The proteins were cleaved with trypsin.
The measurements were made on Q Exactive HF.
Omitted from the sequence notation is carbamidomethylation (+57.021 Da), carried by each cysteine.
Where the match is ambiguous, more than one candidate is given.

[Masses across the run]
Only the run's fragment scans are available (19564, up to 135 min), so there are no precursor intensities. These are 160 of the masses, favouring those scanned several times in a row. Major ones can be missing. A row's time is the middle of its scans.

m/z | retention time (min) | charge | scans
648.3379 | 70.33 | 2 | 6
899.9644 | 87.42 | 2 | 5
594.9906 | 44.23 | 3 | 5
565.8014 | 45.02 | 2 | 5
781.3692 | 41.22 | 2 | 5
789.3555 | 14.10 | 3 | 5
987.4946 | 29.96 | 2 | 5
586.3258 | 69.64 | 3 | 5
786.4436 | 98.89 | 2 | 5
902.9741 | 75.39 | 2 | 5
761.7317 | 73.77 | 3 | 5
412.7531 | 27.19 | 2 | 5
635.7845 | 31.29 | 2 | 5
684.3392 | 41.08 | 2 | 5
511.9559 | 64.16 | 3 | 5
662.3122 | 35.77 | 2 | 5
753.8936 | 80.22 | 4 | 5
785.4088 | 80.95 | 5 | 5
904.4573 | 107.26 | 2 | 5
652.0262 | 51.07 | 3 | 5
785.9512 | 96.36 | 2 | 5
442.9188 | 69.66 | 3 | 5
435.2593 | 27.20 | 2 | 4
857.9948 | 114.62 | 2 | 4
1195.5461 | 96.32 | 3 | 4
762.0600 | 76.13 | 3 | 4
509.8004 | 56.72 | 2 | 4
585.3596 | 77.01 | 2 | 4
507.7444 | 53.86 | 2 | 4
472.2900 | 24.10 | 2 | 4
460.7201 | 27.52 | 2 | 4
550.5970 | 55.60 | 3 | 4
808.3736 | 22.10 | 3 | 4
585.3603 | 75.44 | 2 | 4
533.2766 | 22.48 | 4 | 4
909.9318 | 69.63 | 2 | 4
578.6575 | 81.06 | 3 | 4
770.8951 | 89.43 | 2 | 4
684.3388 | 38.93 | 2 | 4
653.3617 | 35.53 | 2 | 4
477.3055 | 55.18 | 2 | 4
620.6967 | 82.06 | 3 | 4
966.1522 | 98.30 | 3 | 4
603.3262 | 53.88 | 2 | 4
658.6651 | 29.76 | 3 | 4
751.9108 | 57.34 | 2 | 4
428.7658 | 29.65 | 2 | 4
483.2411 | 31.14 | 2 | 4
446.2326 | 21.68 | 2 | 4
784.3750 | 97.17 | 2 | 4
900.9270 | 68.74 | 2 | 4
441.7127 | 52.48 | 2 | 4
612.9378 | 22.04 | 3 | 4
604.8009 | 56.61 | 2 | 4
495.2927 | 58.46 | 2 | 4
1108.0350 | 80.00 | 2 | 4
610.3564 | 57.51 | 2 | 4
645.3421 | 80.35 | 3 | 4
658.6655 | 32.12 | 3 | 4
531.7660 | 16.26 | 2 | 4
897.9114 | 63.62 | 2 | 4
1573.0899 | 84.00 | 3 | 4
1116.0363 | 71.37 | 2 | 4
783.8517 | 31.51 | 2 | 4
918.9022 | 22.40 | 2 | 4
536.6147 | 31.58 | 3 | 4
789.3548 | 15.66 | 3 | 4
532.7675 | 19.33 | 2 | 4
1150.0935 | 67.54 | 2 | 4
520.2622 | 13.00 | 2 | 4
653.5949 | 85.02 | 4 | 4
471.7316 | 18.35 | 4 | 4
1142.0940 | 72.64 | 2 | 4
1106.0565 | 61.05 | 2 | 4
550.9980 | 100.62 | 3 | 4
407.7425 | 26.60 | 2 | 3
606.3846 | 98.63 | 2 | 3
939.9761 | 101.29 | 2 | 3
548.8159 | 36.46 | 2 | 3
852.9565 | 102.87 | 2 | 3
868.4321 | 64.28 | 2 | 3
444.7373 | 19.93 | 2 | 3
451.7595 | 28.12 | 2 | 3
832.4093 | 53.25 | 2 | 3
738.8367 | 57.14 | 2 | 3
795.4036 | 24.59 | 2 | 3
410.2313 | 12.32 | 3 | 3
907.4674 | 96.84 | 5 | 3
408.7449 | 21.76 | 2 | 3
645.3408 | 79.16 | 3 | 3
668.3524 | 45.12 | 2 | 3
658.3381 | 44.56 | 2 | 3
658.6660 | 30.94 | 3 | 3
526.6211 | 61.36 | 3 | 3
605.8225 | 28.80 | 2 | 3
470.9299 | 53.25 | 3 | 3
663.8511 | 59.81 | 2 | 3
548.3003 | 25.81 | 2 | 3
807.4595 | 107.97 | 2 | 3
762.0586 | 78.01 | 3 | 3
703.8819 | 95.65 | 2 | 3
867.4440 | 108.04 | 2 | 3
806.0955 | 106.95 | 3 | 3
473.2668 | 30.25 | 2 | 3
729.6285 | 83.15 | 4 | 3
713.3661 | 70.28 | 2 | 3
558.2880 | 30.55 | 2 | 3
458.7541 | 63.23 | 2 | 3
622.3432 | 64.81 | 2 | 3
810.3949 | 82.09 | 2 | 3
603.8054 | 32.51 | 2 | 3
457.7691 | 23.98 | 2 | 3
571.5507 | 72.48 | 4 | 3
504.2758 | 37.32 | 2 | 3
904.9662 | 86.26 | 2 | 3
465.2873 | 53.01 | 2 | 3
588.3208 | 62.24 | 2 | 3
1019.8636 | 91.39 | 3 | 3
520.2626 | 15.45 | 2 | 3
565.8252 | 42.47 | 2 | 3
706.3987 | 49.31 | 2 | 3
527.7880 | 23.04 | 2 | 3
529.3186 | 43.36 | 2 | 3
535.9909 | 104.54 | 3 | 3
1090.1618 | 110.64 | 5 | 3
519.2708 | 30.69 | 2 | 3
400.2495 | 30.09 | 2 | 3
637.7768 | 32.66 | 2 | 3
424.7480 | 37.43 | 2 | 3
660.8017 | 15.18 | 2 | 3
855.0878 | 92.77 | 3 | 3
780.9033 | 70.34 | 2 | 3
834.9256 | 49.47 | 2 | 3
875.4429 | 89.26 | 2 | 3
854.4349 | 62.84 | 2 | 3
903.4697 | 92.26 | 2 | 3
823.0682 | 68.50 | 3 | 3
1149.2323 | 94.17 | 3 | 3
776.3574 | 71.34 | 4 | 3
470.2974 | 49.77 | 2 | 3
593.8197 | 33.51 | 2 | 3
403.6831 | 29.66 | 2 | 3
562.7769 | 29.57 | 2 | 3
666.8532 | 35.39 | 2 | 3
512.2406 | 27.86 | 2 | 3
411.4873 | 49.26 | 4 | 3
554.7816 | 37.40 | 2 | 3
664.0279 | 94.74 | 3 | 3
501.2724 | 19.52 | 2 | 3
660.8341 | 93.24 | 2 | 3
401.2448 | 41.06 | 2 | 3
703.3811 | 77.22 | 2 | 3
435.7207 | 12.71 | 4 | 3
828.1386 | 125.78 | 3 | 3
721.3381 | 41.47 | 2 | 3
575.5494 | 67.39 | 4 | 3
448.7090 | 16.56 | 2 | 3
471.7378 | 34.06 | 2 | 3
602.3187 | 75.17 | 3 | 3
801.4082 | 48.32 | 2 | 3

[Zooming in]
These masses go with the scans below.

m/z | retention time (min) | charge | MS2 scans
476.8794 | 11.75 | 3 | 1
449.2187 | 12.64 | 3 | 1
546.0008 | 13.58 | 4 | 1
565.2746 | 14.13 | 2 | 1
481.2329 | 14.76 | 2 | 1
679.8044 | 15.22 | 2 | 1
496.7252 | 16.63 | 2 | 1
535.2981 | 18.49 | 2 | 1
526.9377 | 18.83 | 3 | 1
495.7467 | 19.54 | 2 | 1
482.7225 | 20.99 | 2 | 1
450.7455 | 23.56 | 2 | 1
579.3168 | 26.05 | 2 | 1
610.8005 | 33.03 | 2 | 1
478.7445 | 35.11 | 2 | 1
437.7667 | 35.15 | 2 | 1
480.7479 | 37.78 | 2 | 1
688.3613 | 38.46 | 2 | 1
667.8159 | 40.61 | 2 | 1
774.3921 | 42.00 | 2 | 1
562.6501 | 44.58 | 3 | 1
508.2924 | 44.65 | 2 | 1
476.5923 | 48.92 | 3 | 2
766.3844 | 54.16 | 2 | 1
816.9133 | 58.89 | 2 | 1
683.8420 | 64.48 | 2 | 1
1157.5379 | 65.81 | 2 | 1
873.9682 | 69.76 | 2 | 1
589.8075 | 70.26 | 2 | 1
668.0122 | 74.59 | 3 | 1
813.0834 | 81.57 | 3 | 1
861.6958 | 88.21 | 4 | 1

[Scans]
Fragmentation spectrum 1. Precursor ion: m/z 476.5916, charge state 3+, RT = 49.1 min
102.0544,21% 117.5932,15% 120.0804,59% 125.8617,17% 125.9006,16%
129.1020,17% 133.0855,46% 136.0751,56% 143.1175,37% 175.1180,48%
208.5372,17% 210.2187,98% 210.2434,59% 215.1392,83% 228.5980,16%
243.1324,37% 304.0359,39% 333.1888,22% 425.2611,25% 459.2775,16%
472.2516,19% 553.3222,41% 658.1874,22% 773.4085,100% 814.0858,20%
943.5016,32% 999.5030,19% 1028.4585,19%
Interpreted peaks: 175.12 -> y1+, 425.26 -> y3+, 553.32 -> y4+, 773.41 -> y6+, 943.50 -> y8+, 472.25 -> y8++, 243.13 -> b2+, 215.14 -> a2+, 102.05 -> immonium E, 136.08 -> immonium Y
Peptide matches:
#1 LEELGIGYQLHR 99%

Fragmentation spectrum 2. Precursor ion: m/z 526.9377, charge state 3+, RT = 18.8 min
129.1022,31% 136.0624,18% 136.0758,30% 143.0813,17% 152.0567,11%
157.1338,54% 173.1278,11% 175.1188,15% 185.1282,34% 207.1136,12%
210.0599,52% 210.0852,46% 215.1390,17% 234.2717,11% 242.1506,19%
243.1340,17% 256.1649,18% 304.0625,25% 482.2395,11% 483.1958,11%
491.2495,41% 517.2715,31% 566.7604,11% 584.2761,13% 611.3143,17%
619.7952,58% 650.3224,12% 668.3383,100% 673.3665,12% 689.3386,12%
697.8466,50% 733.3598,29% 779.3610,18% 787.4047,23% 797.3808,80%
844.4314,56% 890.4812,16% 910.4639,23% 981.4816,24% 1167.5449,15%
Interpreted peaks: 175.12 -> y1+, 517.27 -> y5+, 673.37 -> y7+, 787.40 -> y8+, 844.43 -> y9+, 981.48 -> y10+, 491.25 -> y10++, 1167.54 -> y12+, 584.28 -> y12++, 619.80 -> y13++, 697.85 -> y15++, 733.36 -> y16++, 185.13 -> b2+, 242.15 -> b3+, 482.24 -> b11++, 689.34 -> y15-NH3++, 157.13 -> a2+
Peptide matches:
#1 LAGVAGEHGNGVGVGER 99%
Probably mixed in: AALEGTATYR (2+), giving 143.08 -> b2+, 256.16 -> b3+, 611.31 -> y5+, 668.34 -> y6+, 797.38 -> y7+, 910.46 -> y8+

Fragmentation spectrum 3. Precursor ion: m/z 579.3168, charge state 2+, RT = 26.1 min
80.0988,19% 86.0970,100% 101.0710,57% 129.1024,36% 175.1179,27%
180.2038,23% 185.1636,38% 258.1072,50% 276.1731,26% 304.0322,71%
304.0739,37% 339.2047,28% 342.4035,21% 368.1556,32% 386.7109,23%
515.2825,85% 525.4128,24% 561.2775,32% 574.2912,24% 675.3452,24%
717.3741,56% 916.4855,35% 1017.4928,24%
Interpreted peaks: no ion series assigned
Peptide matches: no confident match

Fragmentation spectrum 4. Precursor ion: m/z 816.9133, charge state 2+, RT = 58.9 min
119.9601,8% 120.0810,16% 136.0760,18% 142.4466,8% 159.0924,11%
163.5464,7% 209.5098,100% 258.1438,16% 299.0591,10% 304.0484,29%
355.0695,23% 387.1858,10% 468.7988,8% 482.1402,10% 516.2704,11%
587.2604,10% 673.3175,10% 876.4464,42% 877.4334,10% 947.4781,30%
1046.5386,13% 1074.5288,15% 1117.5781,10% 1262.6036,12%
Interpreted peaks: 876.45 -> y8+, 947.48 -> y9+, 1046.54 -> y10+, 1117.58 -> y11+, 387.19 -> b4+, 587.26 -> b6+, 258.14 -> a3+, 673.32 -> PLFEGE internal, 120.08 -> immonium F
Peptide matches:
#1 VADTEAVAPLFEGEGK 90%

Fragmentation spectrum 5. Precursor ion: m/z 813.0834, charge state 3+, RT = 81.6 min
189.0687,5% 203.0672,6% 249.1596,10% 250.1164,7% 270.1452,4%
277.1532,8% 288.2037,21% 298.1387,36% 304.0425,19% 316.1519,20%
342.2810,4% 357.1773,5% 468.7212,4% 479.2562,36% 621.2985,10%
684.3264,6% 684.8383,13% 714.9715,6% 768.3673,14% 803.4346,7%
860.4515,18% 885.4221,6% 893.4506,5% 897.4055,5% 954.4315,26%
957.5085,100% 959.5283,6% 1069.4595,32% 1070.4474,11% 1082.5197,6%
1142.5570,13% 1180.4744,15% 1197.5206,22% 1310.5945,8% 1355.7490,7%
Interpreted peaks: 803.43 -> y8+, 860.45 -> y9+, 957.51 -> y10+, 479.26 -> y10++, 1355.75 -> y14+, 277.15 -> b2+, 1082.52 -> b9+, 249.16 -> a2+, 357.18 -> LDQ internal
Peptide matches:
#1 IYSTLDQFNPTSLPGGSALNSVR 60%
Probably mixed in: DSLLQDGEFSMDLR (2+), giving 203.07 -> b2+, 288.20 -> y2+, 316.15 -> b3+, 621.30 -> y5+, 768.37 -> y6+, 897.41 -> y7+, 954.43 -> y8+, 1069.46 -> y9+, 1197.52 -> y10+, 1310.59 -> y11+

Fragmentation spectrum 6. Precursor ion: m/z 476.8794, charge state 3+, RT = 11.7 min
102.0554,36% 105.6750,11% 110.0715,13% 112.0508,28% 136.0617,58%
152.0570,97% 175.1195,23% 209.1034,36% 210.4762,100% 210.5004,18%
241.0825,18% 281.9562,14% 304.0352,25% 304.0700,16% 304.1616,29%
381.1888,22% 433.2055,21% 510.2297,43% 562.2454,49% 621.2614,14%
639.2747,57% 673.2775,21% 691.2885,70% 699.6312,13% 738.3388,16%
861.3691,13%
Interpreted peaks: 175.12 -> y1+, 304.16 -> y2+, 433.21 -> y3+, 562.25 -> y4+, 691.29 -> y5+, 209.10 -> b2+, 381.19 -> b4+, 510.23 -> b5+, 639.27 -> b6+, 738.34 -> b7+, 673.28 -> y5-H2O+, 621.26 -> b6-H2O+, 102.06 -> immonium E, 110.07 -> immonium H
Peptide matches:
#1 HATAEEVEEEER 99%

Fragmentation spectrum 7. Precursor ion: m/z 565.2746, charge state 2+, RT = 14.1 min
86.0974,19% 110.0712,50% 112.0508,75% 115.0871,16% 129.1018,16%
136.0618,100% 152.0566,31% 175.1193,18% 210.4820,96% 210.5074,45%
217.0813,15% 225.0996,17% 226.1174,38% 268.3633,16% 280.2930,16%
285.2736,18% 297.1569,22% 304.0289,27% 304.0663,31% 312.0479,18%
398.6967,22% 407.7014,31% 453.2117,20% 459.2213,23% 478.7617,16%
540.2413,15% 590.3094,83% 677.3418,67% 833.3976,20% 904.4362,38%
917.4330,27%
Interpreted peaks: 175.12 -> y1+, 590.31 -> y5+, 677.34 -> y6+, 407.70 -> y7++, 217.08 -> b2+, 453.21 -> b4+, 540.24 -> b5+, 398.70 -> y7-H2O++, 110.07 -> immonium H
Peptide matches:
#1 TDVHSPGNFR 99%

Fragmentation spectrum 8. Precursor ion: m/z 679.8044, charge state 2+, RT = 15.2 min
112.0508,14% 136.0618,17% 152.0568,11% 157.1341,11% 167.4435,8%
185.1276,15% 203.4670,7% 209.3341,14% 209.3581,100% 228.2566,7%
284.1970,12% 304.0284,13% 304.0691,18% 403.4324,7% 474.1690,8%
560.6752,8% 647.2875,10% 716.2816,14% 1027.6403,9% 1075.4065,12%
Interpreted peaks: 474.17 -> y4+, 716.28 -> y7+, 1075.41 -> y10+, 185.13 -> b2+, 284.20 -> b3+, 157.13 -> a2+
Peptide matches:
#1 ALVTEEGANGHNM[Oxidation] 90%

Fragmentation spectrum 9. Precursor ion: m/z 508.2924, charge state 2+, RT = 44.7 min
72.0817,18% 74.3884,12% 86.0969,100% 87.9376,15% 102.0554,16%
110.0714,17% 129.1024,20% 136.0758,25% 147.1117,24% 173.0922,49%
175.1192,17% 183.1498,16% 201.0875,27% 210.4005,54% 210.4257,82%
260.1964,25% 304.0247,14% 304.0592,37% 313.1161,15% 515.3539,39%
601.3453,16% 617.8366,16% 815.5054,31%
Interpreted peaks: 147.11 -> y1+, 260.20 -> y2+, 515.35 -> y5+, 815.51 -> y8+, 201.09 -> b2+, 129.10 -> y1-H2O+, 173.09 -> a2+, 72.08 -> immonium V, 86.10 -> immonium L/I, 102.06 -> immonium E
Peptide matches:
#1 AENSVAALLK 90%

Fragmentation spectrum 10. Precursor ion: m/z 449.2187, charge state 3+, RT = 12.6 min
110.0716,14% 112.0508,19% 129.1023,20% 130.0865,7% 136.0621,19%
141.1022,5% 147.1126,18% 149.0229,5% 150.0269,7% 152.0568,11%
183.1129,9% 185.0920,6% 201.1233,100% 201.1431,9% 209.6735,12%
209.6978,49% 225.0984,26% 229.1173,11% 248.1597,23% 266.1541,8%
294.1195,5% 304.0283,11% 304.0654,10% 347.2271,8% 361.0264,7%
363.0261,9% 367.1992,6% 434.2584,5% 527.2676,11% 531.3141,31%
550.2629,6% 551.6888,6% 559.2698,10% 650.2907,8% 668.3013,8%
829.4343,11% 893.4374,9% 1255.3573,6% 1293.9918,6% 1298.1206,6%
Interpreted peaks: 147.11 -> y1+, 248.16 -> y2+, 347.23 -> y3+, 434.26 -> y4+, 531.31 -> y5+, 893.44 -> y8+, 559.27 -> y10++, 229.12 -> b2+, 668.30 -> b6+, 129.10 -> y1-H2O+, 130.09 -> y1-NH3+, 829.43 -> y8-CH4SO+, 527.27 -> y10-CH4SO++, 550.26 -> y10-H2O++, 650.29 -> b6-H2O+, 201.12 -> a2+, 185.09 -> PS internal, 225.10 -> SH internal, 110.07 -> immonium H
Peptide matches:
#1 DLSHSQM[Oxidation]PSVTK 99%

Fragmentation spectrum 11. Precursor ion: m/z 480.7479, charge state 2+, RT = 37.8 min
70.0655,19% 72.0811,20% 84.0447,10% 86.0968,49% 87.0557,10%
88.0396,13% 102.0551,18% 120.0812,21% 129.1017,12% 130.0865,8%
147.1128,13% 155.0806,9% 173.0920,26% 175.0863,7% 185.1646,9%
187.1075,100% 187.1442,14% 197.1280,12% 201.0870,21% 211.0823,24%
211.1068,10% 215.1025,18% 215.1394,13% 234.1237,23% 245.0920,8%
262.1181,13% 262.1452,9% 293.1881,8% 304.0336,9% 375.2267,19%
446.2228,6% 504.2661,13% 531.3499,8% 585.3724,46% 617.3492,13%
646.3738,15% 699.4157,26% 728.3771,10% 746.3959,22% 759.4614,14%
Interpreted peaks: 147.11 -> y1+, 375.23 -> y3+, 504.27 -> y4+, 617.35 -> y5+, 746.40 -> y6+, 215.10 -> b2+, 129.10 -> y1-H2O+, 130.09 -> y1-NH3+, 728.38 -> y6-H2O+, 88.04 -> a1+, 187.11 -> a2+, 72.08 -> immonium V, 84.04 -> immonium E-H2O, 86.10 -> immonium L/I, 102.06 -> immonium E
Peptide matches:
#1 DVEIELDK 99%

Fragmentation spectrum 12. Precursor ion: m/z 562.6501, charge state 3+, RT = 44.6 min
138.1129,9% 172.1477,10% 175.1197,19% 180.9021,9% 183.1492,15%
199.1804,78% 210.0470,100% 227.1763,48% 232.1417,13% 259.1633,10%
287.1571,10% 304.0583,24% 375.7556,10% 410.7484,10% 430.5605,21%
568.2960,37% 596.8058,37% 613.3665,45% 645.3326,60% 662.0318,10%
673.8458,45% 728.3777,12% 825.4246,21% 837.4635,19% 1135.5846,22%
Interpreted peaks: 175.12 -> y1+, 613.37 -> y5+, 837.46 -> y7+, 1135.58 -> y10+, 568.30 -> y10++, 596.81 -> y11++, 645.33 -> y12++, 673.85 -> y13++, 227.18 -> b2+, 199.18 -> a2+
Peptide matches:
#1 LLLGPGPSNSHPEVLR 99%

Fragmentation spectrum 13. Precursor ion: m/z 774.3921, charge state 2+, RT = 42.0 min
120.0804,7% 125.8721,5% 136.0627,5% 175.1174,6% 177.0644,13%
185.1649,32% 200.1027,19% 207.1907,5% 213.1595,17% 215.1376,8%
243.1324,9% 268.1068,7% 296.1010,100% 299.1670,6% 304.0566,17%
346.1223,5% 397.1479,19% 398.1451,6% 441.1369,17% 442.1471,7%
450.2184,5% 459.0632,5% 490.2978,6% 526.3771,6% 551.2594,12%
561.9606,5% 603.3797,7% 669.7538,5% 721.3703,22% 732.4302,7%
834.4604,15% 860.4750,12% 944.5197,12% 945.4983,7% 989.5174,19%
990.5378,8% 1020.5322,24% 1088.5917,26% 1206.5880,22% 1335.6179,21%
Interpreted peaks: 450.22 -> y4+, 551.26 -> y5+, 721.37 -> y7+, 834.46 -> y8+, 1020.53 -> y10+, 1206.59 -> y12+, 1335.62 -> y13+, 213.16 -> b2+, 945.50 -> y9-H2O+, 185.16 -> a2+
Peptide matches:
#1 VLEGEGELGLTSSEK 99%

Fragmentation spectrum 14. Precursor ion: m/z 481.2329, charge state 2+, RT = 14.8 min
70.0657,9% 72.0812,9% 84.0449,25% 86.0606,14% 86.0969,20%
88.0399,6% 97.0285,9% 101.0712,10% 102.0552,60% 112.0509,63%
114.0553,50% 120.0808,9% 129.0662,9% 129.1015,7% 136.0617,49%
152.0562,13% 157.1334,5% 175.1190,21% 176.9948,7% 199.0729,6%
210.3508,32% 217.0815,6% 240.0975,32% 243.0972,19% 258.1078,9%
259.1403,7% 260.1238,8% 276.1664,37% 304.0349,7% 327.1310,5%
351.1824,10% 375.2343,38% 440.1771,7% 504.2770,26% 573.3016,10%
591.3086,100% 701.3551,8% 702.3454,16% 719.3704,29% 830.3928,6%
Interpreted peaks: 175.12 -> y1+, 276.17 -> y2+, 375.23 -> y3+, 504.28 -> y4+, 591.31 -> y5+, 719.37 -> y6+, 114.06 -> b1+, 243.10 -> b2+, 259.14 -> y2-NH3+, 573.30 -> y5-H2O+, 701.36 -> y6-H2O+, 702.35 -> y6-NH3+, 351.18 -> y6-H2O++, 830.39 -> y7-H2O+, 440.18 -> b4-H2O+, 86.06 -> a1+, 199.07 -> SE-H2O internal, 217.08 -> SE internal, 240.10 -> EQ-H2O internal, 258.11 -> EQ internal, 72.08 -> immonium V, 84.04 -> immonium E-H2O, 101.07 -> immonium Q, 102.06 -> immonium E
Peptide matches:
#1 [Acetyl]-AEQSEVTR 99%

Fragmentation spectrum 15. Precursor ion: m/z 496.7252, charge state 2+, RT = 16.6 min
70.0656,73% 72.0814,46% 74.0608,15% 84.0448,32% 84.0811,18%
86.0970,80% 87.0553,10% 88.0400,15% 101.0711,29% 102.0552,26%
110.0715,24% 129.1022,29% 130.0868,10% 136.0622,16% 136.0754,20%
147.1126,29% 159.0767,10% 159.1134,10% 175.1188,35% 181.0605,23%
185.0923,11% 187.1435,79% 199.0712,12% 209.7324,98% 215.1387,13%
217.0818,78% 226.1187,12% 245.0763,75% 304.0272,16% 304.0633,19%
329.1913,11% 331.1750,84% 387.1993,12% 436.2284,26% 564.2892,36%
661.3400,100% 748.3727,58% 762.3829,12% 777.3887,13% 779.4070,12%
Interpreted peaks: 175.12 -> y1+, 436.23 -> y3+, 564.29 -> y4+, 661.34 -> y5+, 331.18 -> y5++, 748.37 -> y6+, 245.08 -> b2+, 88.04 -> a1+, 217.08 -> a2+, 185.09 -> SP internal, 226.12 -> PQ internal, 70.07 -> immonium P, 84.04 -> immonium E-H2O, 87.06 -> immonium N, 101.07 -> immonium Q, 102.06 -> immonium E
Peptide matches:
#1 DESPQNFR 99%

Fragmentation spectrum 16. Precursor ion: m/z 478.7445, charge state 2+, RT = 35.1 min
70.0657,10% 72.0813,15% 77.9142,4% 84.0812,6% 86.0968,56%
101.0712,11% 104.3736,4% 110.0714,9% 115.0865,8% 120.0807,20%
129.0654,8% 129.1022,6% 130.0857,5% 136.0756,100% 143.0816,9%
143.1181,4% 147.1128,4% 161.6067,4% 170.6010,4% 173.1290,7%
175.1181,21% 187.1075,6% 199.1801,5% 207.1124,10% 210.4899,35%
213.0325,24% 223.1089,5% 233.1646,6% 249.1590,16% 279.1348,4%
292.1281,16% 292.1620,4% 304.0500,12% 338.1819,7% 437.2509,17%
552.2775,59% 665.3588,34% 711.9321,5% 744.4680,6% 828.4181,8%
Interpreted peaks: 175.12 -> y1+, 338.18 -> y2+, 437.25 -> y3+, 552.28 -> y4+, 665.36 -> y5+, 828.42 -> y6+, 129.07 -> b2+, 292.13 -> b3+, 101.07 -> a2+, 72.08 -> immonium V, 86.10 -> immonium L/I, 136.08 -> immonium Y
Peptide matches:
#1 GAYIDVYR 99%

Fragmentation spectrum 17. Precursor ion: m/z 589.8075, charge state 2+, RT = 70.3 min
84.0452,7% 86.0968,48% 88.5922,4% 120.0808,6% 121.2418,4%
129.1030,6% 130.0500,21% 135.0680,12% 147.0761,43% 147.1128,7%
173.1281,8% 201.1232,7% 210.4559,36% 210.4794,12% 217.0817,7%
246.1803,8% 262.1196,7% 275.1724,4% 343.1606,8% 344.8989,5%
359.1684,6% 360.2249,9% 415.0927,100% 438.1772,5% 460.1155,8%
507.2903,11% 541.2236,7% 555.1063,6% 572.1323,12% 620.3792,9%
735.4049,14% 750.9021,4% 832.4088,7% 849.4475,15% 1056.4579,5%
Interpreted peaks: 147.11 -> y1+, 246.18 -> y2+, 360.22 -> y3+, 507.29 -> y4+, 620.38 -> y5+, 735.40 -> y6+, 849.45 -> y7+, 217.08 -> b2+, 129.10 -> y1-H2O+, 541.22 -> b5-H2O+, 343.16 -> LND internal, 84.05 -> immonium E-H2O, 86.10 -> immonium L/I, 120.08 -> immonium F
Peptide matches:
#1 ESLNDLFNVK 99%

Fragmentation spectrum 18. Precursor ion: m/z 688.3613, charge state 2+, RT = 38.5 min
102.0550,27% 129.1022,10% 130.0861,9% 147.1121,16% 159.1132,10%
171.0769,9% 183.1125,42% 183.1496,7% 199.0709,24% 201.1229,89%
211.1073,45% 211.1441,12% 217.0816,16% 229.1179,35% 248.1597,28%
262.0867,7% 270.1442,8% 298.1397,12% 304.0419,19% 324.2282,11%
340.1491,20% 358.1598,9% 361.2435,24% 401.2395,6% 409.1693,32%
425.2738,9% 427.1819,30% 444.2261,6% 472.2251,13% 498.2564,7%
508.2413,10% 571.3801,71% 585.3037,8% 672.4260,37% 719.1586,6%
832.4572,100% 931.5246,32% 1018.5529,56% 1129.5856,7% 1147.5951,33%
Interpreted peaks: 147.11 -> y1+, 248.16 -> y2+, 361.24 -> y3+, 571.38 -> y5+, 672.43 -> y6+, 832.46 -> y7+, 931.52 -> y8+, 1018.55 -> y9+, 1147.60 -> y10+, 229.12 -> b2+, 358.16 -> b3+, 129.10 -> y1-H2O+, 130.09 -> y1-NH3+, 1129.59 -> y10-H2O+, 211.11 -> b2-H2O+, 340.15 -> b3-H2O+, 427.18 -> b4-H2O+, 102.06 -> a1+, 201.12 -> a2+, 183.15 -> PI-CO internal, 199.07 -> ES-H2O internal, 211.14 -> PI internal, 217.08 -> ES internal, 262.09 -> CT internal, 324.23 -> PII internal, 425.27 -> TPII internal
Peptide matches:
#1 EVESVCTPIITK 99%

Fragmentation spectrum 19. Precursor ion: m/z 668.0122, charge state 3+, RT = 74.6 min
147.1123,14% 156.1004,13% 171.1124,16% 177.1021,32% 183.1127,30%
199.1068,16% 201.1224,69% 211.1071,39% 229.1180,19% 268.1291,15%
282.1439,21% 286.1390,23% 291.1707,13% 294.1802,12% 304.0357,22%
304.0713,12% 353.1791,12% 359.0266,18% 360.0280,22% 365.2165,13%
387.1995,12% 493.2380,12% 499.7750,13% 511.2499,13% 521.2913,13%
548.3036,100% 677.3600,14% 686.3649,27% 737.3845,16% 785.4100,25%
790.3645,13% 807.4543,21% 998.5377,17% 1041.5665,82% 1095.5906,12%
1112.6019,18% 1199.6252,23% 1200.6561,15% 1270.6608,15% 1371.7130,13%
Interpreted peaks: 147.11 -> y1+, 294.18 -> y2+, 365.22 -> y3+, 183.11 -> y3++, 807.45 -> y7+, 1041.57 -> y9+, 521.29 -> y9++, 1112.60 -> y10+, 1199.63 -> y11+, 1270.66 -> y12+, 1371.71 -> y13+, 686.36 -> y13++, 785.41 -> y15++, 229.12 -> b2+, 286.14 -> b3+, 1095.59 -> y10-NH3+, 548.30 -> y10-NH3++, 677.36 -> y13-H2O++, 211.11 -> b2-H2O+, 268.13 -> b3-H2O+, 201.12 -> a2+, 171.11 -> PT-CO internal, 199.11 -> PT internal
Peptide matches:
#1 EVGFPTTASAPHSILEAFK 99%

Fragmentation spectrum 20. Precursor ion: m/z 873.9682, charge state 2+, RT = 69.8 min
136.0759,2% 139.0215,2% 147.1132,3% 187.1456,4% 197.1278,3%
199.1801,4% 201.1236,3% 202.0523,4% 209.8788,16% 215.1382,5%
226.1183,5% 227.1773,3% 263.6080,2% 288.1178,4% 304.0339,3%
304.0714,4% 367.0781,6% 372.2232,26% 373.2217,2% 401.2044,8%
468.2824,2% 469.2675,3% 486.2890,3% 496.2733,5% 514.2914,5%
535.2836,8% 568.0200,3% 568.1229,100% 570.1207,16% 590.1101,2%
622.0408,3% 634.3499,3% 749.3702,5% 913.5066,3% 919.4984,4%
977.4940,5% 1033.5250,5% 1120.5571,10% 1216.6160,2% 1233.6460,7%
Interpreted peaks: 147.11 -> y1+, 372.22 -> y3+, 535.28 -> y4+, 634.35 -> y5+, 749.37 -> y6+, 919.50 -> y8+, 1033.53 -> y9+, 1120.56 -> y10+, 1233.65 -> y11+, 215.14 -> b2+, 401.20 -> b4+, 514.29 -> b5+, 1216.62 -> y11-NH3+, 197.13 -> b2-H2O+, 496.27 -> b5-H2O+, 187.15 -> a2+, 486.29 -> a5+, 288.12 -> TAD internal, 136.08 -> immonium Y
Peptide matches:
#1 ITADLLSNGIDVYPQK 99%

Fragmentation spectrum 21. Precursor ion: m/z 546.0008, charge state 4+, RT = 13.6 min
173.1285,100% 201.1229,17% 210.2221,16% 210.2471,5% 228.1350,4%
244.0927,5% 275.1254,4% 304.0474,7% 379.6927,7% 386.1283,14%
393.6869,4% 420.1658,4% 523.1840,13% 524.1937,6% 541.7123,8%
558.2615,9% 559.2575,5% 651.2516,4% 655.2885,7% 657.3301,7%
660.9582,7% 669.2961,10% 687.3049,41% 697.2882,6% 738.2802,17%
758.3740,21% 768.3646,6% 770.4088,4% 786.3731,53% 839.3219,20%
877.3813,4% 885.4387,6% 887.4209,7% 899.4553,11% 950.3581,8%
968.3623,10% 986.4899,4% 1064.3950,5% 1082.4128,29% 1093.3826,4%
Interpreted peaks: 386.13 -> y3+, 523.18 -> y4+, 651.25 -> y5+, 738.28 -> y6+, 839.32 -> y7+, 420.17 -> y7++, 968.36 -> y8+, 1082.41 -> y9+, 541.71 -> y9++, 660.96 -> y17+++, 201.12 -> b2+, 887.42 -> b8+, 986.49 -> b9+, 950.36 -> y8-H2O+, 1064.40 -> y9-H2O+, 173.13 -> a2+, 228.14 -> QV internal, 244.09 -> NE internal, 275.13 -> HH internal
Peptide matches:
#1 TVETRDGQVINETSQHHDD 99%

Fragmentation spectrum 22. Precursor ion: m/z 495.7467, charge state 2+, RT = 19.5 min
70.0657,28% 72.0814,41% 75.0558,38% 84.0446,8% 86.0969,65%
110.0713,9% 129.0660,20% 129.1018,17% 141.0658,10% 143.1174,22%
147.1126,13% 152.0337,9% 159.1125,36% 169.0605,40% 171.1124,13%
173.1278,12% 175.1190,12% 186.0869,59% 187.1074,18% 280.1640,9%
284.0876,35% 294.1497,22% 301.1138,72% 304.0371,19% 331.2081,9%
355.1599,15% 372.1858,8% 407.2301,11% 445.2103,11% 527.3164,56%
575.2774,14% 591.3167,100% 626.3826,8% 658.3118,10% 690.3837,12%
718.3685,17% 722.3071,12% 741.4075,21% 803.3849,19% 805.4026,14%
Interpreted peaks: 147.11 -> y1+, 294.15 -> y2+, 407.23 -> y3+, 591.32 -> y5+, 690.38 -> y6+, 186.09 -> b2+, 301.11 -> b3+, 129.10 -> y1-H2O+, 527.32 -> y5-CH4SO+, 626.38 -> y6-CH4SO+, 741.41 -> y7-CH4SO+, 169.06 -> b2-NH3+, 284.09 -> b3-NH3+, 445.21 -> PSLM[Oxidation] internal, 70.07 -> immonium P, 72.08 -> immonium V, 84.04 -> immonium Q-NH3, 86.10 -> immonium L/I
Peptide matches:
#1 GQDVPSLM[Oxidation]K 90%

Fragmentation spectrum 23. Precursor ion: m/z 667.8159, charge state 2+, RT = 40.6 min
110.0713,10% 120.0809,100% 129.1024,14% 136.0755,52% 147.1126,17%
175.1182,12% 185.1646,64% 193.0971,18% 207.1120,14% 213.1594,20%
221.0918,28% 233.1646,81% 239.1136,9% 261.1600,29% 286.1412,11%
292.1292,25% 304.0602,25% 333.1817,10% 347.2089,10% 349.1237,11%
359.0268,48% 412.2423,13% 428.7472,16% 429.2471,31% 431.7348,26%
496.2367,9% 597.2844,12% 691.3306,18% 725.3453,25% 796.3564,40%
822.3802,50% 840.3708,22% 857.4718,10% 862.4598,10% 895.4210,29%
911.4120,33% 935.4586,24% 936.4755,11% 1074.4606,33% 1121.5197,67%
Interpreted peaks: 147.11 -> y1+, 333.18 -> y3+, 496.24 -> y4+, 597.28 -> y5+, 725.35 -> y7+, 840.37 -> y8+, 911.41 -> y9+, 1074.46 -> y10+, 261.16 -> b2+, 129.10 -> y1-H2O+, 233.16 -> a2+, 120.08 -> immonium F, 136.08 -> immonium Y
Peptide matches:
#1 FLYADGATYEGK 99%

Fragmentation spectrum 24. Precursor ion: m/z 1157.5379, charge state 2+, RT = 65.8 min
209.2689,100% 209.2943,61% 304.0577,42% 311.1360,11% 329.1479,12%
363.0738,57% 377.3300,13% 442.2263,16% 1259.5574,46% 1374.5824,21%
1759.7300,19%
Interpreted peaks: 1259.56 -> y10+, 1374.58 -> y11+, 1759.73 -> y14+, 442.23 -> b5+, 311.14 -> b4-H2O+
Peptide matches:
#1 EGAALIEQQDPAGFQEYYER 90%

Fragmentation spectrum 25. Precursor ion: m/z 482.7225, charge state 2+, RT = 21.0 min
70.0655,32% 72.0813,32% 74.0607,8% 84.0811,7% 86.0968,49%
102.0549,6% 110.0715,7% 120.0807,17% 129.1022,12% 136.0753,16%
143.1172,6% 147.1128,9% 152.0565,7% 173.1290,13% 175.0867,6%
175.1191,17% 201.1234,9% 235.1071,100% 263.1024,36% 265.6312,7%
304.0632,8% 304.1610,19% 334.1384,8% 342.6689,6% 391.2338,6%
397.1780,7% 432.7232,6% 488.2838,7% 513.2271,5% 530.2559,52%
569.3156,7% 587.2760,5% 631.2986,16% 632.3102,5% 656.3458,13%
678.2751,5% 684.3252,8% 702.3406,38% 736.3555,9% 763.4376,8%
Interpreted peaks: 175.12 -> y1+, 304.16 -> y2+, 530.26 -> y4+, 265.63 -> y4++, 631.30 -> y5+, 702.34 -> y6+, 263.10 -> b2+, 334.14 -> b3+, 513.23 -> y4-NH3+, 684.33 -> y6-H2O+, 342.67 -> y6-H2O++, 235.11 -> a2+, 70.07 -> immonium P, 74.06 -> immonium T, 102.05 -> immonium E, 120.08 -> immonium F
Peptide matches:
#1 DFATPEER 99%

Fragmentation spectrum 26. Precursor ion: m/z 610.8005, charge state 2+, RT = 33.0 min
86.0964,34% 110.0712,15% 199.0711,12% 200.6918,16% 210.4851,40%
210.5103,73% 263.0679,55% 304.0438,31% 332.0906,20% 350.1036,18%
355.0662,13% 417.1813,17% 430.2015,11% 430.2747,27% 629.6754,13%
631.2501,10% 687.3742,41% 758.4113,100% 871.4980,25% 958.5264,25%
Interpreted peaks: 430.27 -> y4+, 687.37 -> y7+, 758.41 -> y8+, 871.50 -> y9+, 958.53 -> y10+, 263.07 -> b2+, 350.10 -> b3+, 199.07 -> b2-CH4SO+, 332.09 -> b3-H2O+, 86.10 -> immonium L/I
Peptide matches:
#1 M[Oxidation]DSIAAADAAIR 90%

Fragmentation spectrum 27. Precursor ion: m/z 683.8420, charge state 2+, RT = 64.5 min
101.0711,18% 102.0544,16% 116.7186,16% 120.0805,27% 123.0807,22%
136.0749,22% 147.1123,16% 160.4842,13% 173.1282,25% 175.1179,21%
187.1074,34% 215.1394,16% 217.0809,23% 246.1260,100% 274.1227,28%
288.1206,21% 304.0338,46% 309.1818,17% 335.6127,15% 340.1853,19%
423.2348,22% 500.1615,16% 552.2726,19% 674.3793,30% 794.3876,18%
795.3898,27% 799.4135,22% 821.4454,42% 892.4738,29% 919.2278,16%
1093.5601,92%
Interpreted peaks: 175.12 -> y1+, 674.38 -> y6+, 821.45 -> y7+, 892.47 -> y8+, 1093.56 -> y10+, 274.12 -> b2+, 246.13 -> a2+, 102.05 -> immonium E, 120.08 -> immonium F
Peptide matches:
#1 CISNAFGLELSR 90%

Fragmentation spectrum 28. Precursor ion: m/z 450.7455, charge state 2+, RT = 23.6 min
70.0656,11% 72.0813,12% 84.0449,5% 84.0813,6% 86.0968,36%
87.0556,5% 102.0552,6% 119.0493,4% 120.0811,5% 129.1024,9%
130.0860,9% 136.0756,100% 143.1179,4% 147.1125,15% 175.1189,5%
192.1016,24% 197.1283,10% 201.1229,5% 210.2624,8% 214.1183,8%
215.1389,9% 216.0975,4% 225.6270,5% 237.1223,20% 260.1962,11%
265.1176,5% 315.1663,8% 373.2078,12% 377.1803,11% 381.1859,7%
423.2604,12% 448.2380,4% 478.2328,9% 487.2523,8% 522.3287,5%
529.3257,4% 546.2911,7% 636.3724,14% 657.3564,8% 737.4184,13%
Interpreted peaks: 147.11 -> y1+, 260.20 -> y2+, 423.26 -> y3+, 522.33 -> y4+, 636.37 -> y5+, 737.42 -> y6+, 265.12 -> b2+, 478.23 -> b4+, 129.10 -> y1-H2O+, 130.09 -> y1-NH3+, 237.12 -> a2+, 214.12 -> NV internal, 216.10 -> TN internal, 315.17 -> TNV internal, 377.18 -> NVY internal, 72.08 -> immonium V, 84.08 -> immonium K-NH3, 86.10 -> immonium L/I, 87.06 -> immonium N, 136.08 -> immonium Y
Peptide matches:
#1 YTNVYIK 99%

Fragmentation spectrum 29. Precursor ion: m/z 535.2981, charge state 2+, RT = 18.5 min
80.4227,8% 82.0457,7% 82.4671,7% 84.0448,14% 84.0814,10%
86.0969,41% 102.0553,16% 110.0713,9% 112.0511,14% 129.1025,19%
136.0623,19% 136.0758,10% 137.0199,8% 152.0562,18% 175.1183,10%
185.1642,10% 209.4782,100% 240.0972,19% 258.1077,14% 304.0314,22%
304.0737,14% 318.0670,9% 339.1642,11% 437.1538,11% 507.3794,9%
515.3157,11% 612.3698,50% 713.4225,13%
Interpreted peaks: 515.32 -> y5+, 612.37 -> y6+, 713.42 -> y7+, 258.11 -> b2+, 129.10 -> y1-H2O+, 240.10 -> b2-H2O+, 339.16 -> b3-H2O+, 102.06 -> a1+, 84.04 -> immonium E-H2O, 84.08 -> immonium K-NH3
Peptide matches:
#1 EQVTPPTAVK 90%

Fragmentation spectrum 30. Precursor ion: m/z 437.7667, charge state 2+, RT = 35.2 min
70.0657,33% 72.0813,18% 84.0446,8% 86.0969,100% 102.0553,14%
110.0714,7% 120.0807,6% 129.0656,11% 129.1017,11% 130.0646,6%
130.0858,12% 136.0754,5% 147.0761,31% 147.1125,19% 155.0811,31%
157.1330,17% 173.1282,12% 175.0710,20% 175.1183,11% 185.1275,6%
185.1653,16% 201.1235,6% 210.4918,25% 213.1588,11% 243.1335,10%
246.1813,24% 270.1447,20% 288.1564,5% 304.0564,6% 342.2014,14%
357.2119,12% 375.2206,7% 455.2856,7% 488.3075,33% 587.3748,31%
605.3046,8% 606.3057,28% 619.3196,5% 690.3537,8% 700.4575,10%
Interpreted peaks: 147.11 -> y1+, 246.18 -> y2+, 587.37 -> y5+, 700.46 -> y6+, 175.07 -> b2+, 288.16 -> b3+, 129.10 -> y1-H2O+, 130.09 -> y1-NH3+, 270.14 -> b3-H2O+, 147.08 -> a2+, 173.13 -> SI-CO internal, 201.12 -> SI internal, 342.20 -> LLD internal, 455.29 -> ILLD internal, 72.08 -> immonium V, 86.10 -> immonium L/I
Peptide matches:
#1 SSILLDVK 50%
#2 SSLVIEVK 15%
The evidence is split between these peptides.

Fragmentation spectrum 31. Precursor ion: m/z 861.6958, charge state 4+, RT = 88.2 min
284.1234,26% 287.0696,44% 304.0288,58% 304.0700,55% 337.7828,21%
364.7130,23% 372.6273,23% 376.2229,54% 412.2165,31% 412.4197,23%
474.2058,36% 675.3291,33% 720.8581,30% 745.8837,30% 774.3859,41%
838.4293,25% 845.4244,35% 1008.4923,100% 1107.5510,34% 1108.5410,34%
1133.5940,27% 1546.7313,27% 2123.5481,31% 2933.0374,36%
Interpreted peaks: 675.33 -> y5+, 774.39 -> y6+, 845.42 -> y7+, 1008.49 -> y8+, 1107.55 -> y9+, 376.22 -> b3+, 284.12 -> GPE internal
Peptide matches:
#1 VLYLGAANGTTVSHVSDIVGPEGVVYAVEFSHR 60%

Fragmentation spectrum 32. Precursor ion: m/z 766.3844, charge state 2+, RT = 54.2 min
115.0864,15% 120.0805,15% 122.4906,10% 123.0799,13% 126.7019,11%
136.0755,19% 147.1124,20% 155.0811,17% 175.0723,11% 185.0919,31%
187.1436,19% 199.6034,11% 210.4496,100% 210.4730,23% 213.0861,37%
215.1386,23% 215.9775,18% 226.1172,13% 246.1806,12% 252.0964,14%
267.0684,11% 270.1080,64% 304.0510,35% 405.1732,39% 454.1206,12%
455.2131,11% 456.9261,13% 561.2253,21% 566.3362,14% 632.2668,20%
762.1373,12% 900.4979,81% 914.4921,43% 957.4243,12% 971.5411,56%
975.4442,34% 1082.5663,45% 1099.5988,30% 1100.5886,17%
Interpreted peaks: 147.11 -> y1+, 246.18 -> y2+, 900.50 -> y8+, 971.54 -> y9+, 1099.60 -> y10+, 213.09 -> b2+, 270.11 -> b3+, 561.23 -> b5+, 632.27 -> b6+, 957.42 -> b9+, 1082.57 -> y10-NH3+, 252.10 -> b3-H2O+, 185.09 -> a2+, 155.08 -> PG internal, 455.21 -> PIDE internal, 136.08 -> immonium Y
Peptide matches:
#1 DPGYQAPIDESLVK 99%

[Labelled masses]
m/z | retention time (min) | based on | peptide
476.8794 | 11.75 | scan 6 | HATAEEVEEEER
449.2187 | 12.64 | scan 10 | DLSHSQM[Oxidation]PSVTK
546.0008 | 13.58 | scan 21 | TVETRDGQVINETSQHHDD
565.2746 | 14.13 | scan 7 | TDVHSPGNFR
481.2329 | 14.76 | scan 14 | [Acetyl]-AEQSEVTR
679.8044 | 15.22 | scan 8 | ALVTEEGANGHNM[Oxidation]
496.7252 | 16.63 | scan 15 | DESPQNFR
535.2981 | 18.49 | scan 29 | EQVTPPTAVK
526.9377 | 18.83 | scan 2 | LAGVAGEHGNGVGVGER
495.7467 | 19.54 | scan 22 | GQDVPSLM[Oxidation]K
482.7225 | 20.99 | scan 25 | DFATPEER
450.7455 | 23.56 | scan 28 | YTNVYIK
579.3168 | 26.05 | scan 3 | unlabelled
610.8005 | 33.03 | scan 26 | M[Oxidation]DSIAAADAAIR
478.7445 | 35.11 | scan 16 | GAYIDVYR
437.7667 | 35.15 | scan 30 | SSILLDVK (uncertain)
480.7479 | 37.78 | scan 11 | DVEIELDK
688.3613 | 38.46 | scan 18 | EVESVCTPIITK
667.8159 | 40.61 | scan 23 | FLYADGATYEGK
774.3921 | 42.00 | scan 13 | VLEGEGELGLTSSEK
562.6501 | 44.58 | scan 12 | LLLGPGPSNSHPEVLR
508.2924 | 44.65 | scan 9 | AENSVAALLK
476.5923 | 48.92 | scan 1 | LEELGIGYQLHR
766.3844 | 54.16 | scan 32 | DPGYQAPIDESLVK
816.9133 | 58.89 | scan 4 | VADTEAVAPLFEGEGK
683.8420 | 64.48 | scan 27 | CISNAFGLELSR
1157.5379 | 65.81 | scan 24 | EGAALIEQQDPAGFQEYYER
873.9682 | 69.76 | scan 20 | ITADLLSNGIDVYPQK
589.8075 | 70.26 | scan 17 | ESLNDLFNVK
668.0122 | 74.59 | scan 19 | EVGFPTTASAPHSILEAFK
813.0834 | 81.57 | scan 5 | IYSTLDQFNPTSLPGGSALNSVR (uncertain)
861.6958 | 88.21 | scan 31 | VLYLGAANGTTVSHVSDIVGPEGVVYAVEFSHR (uncertain)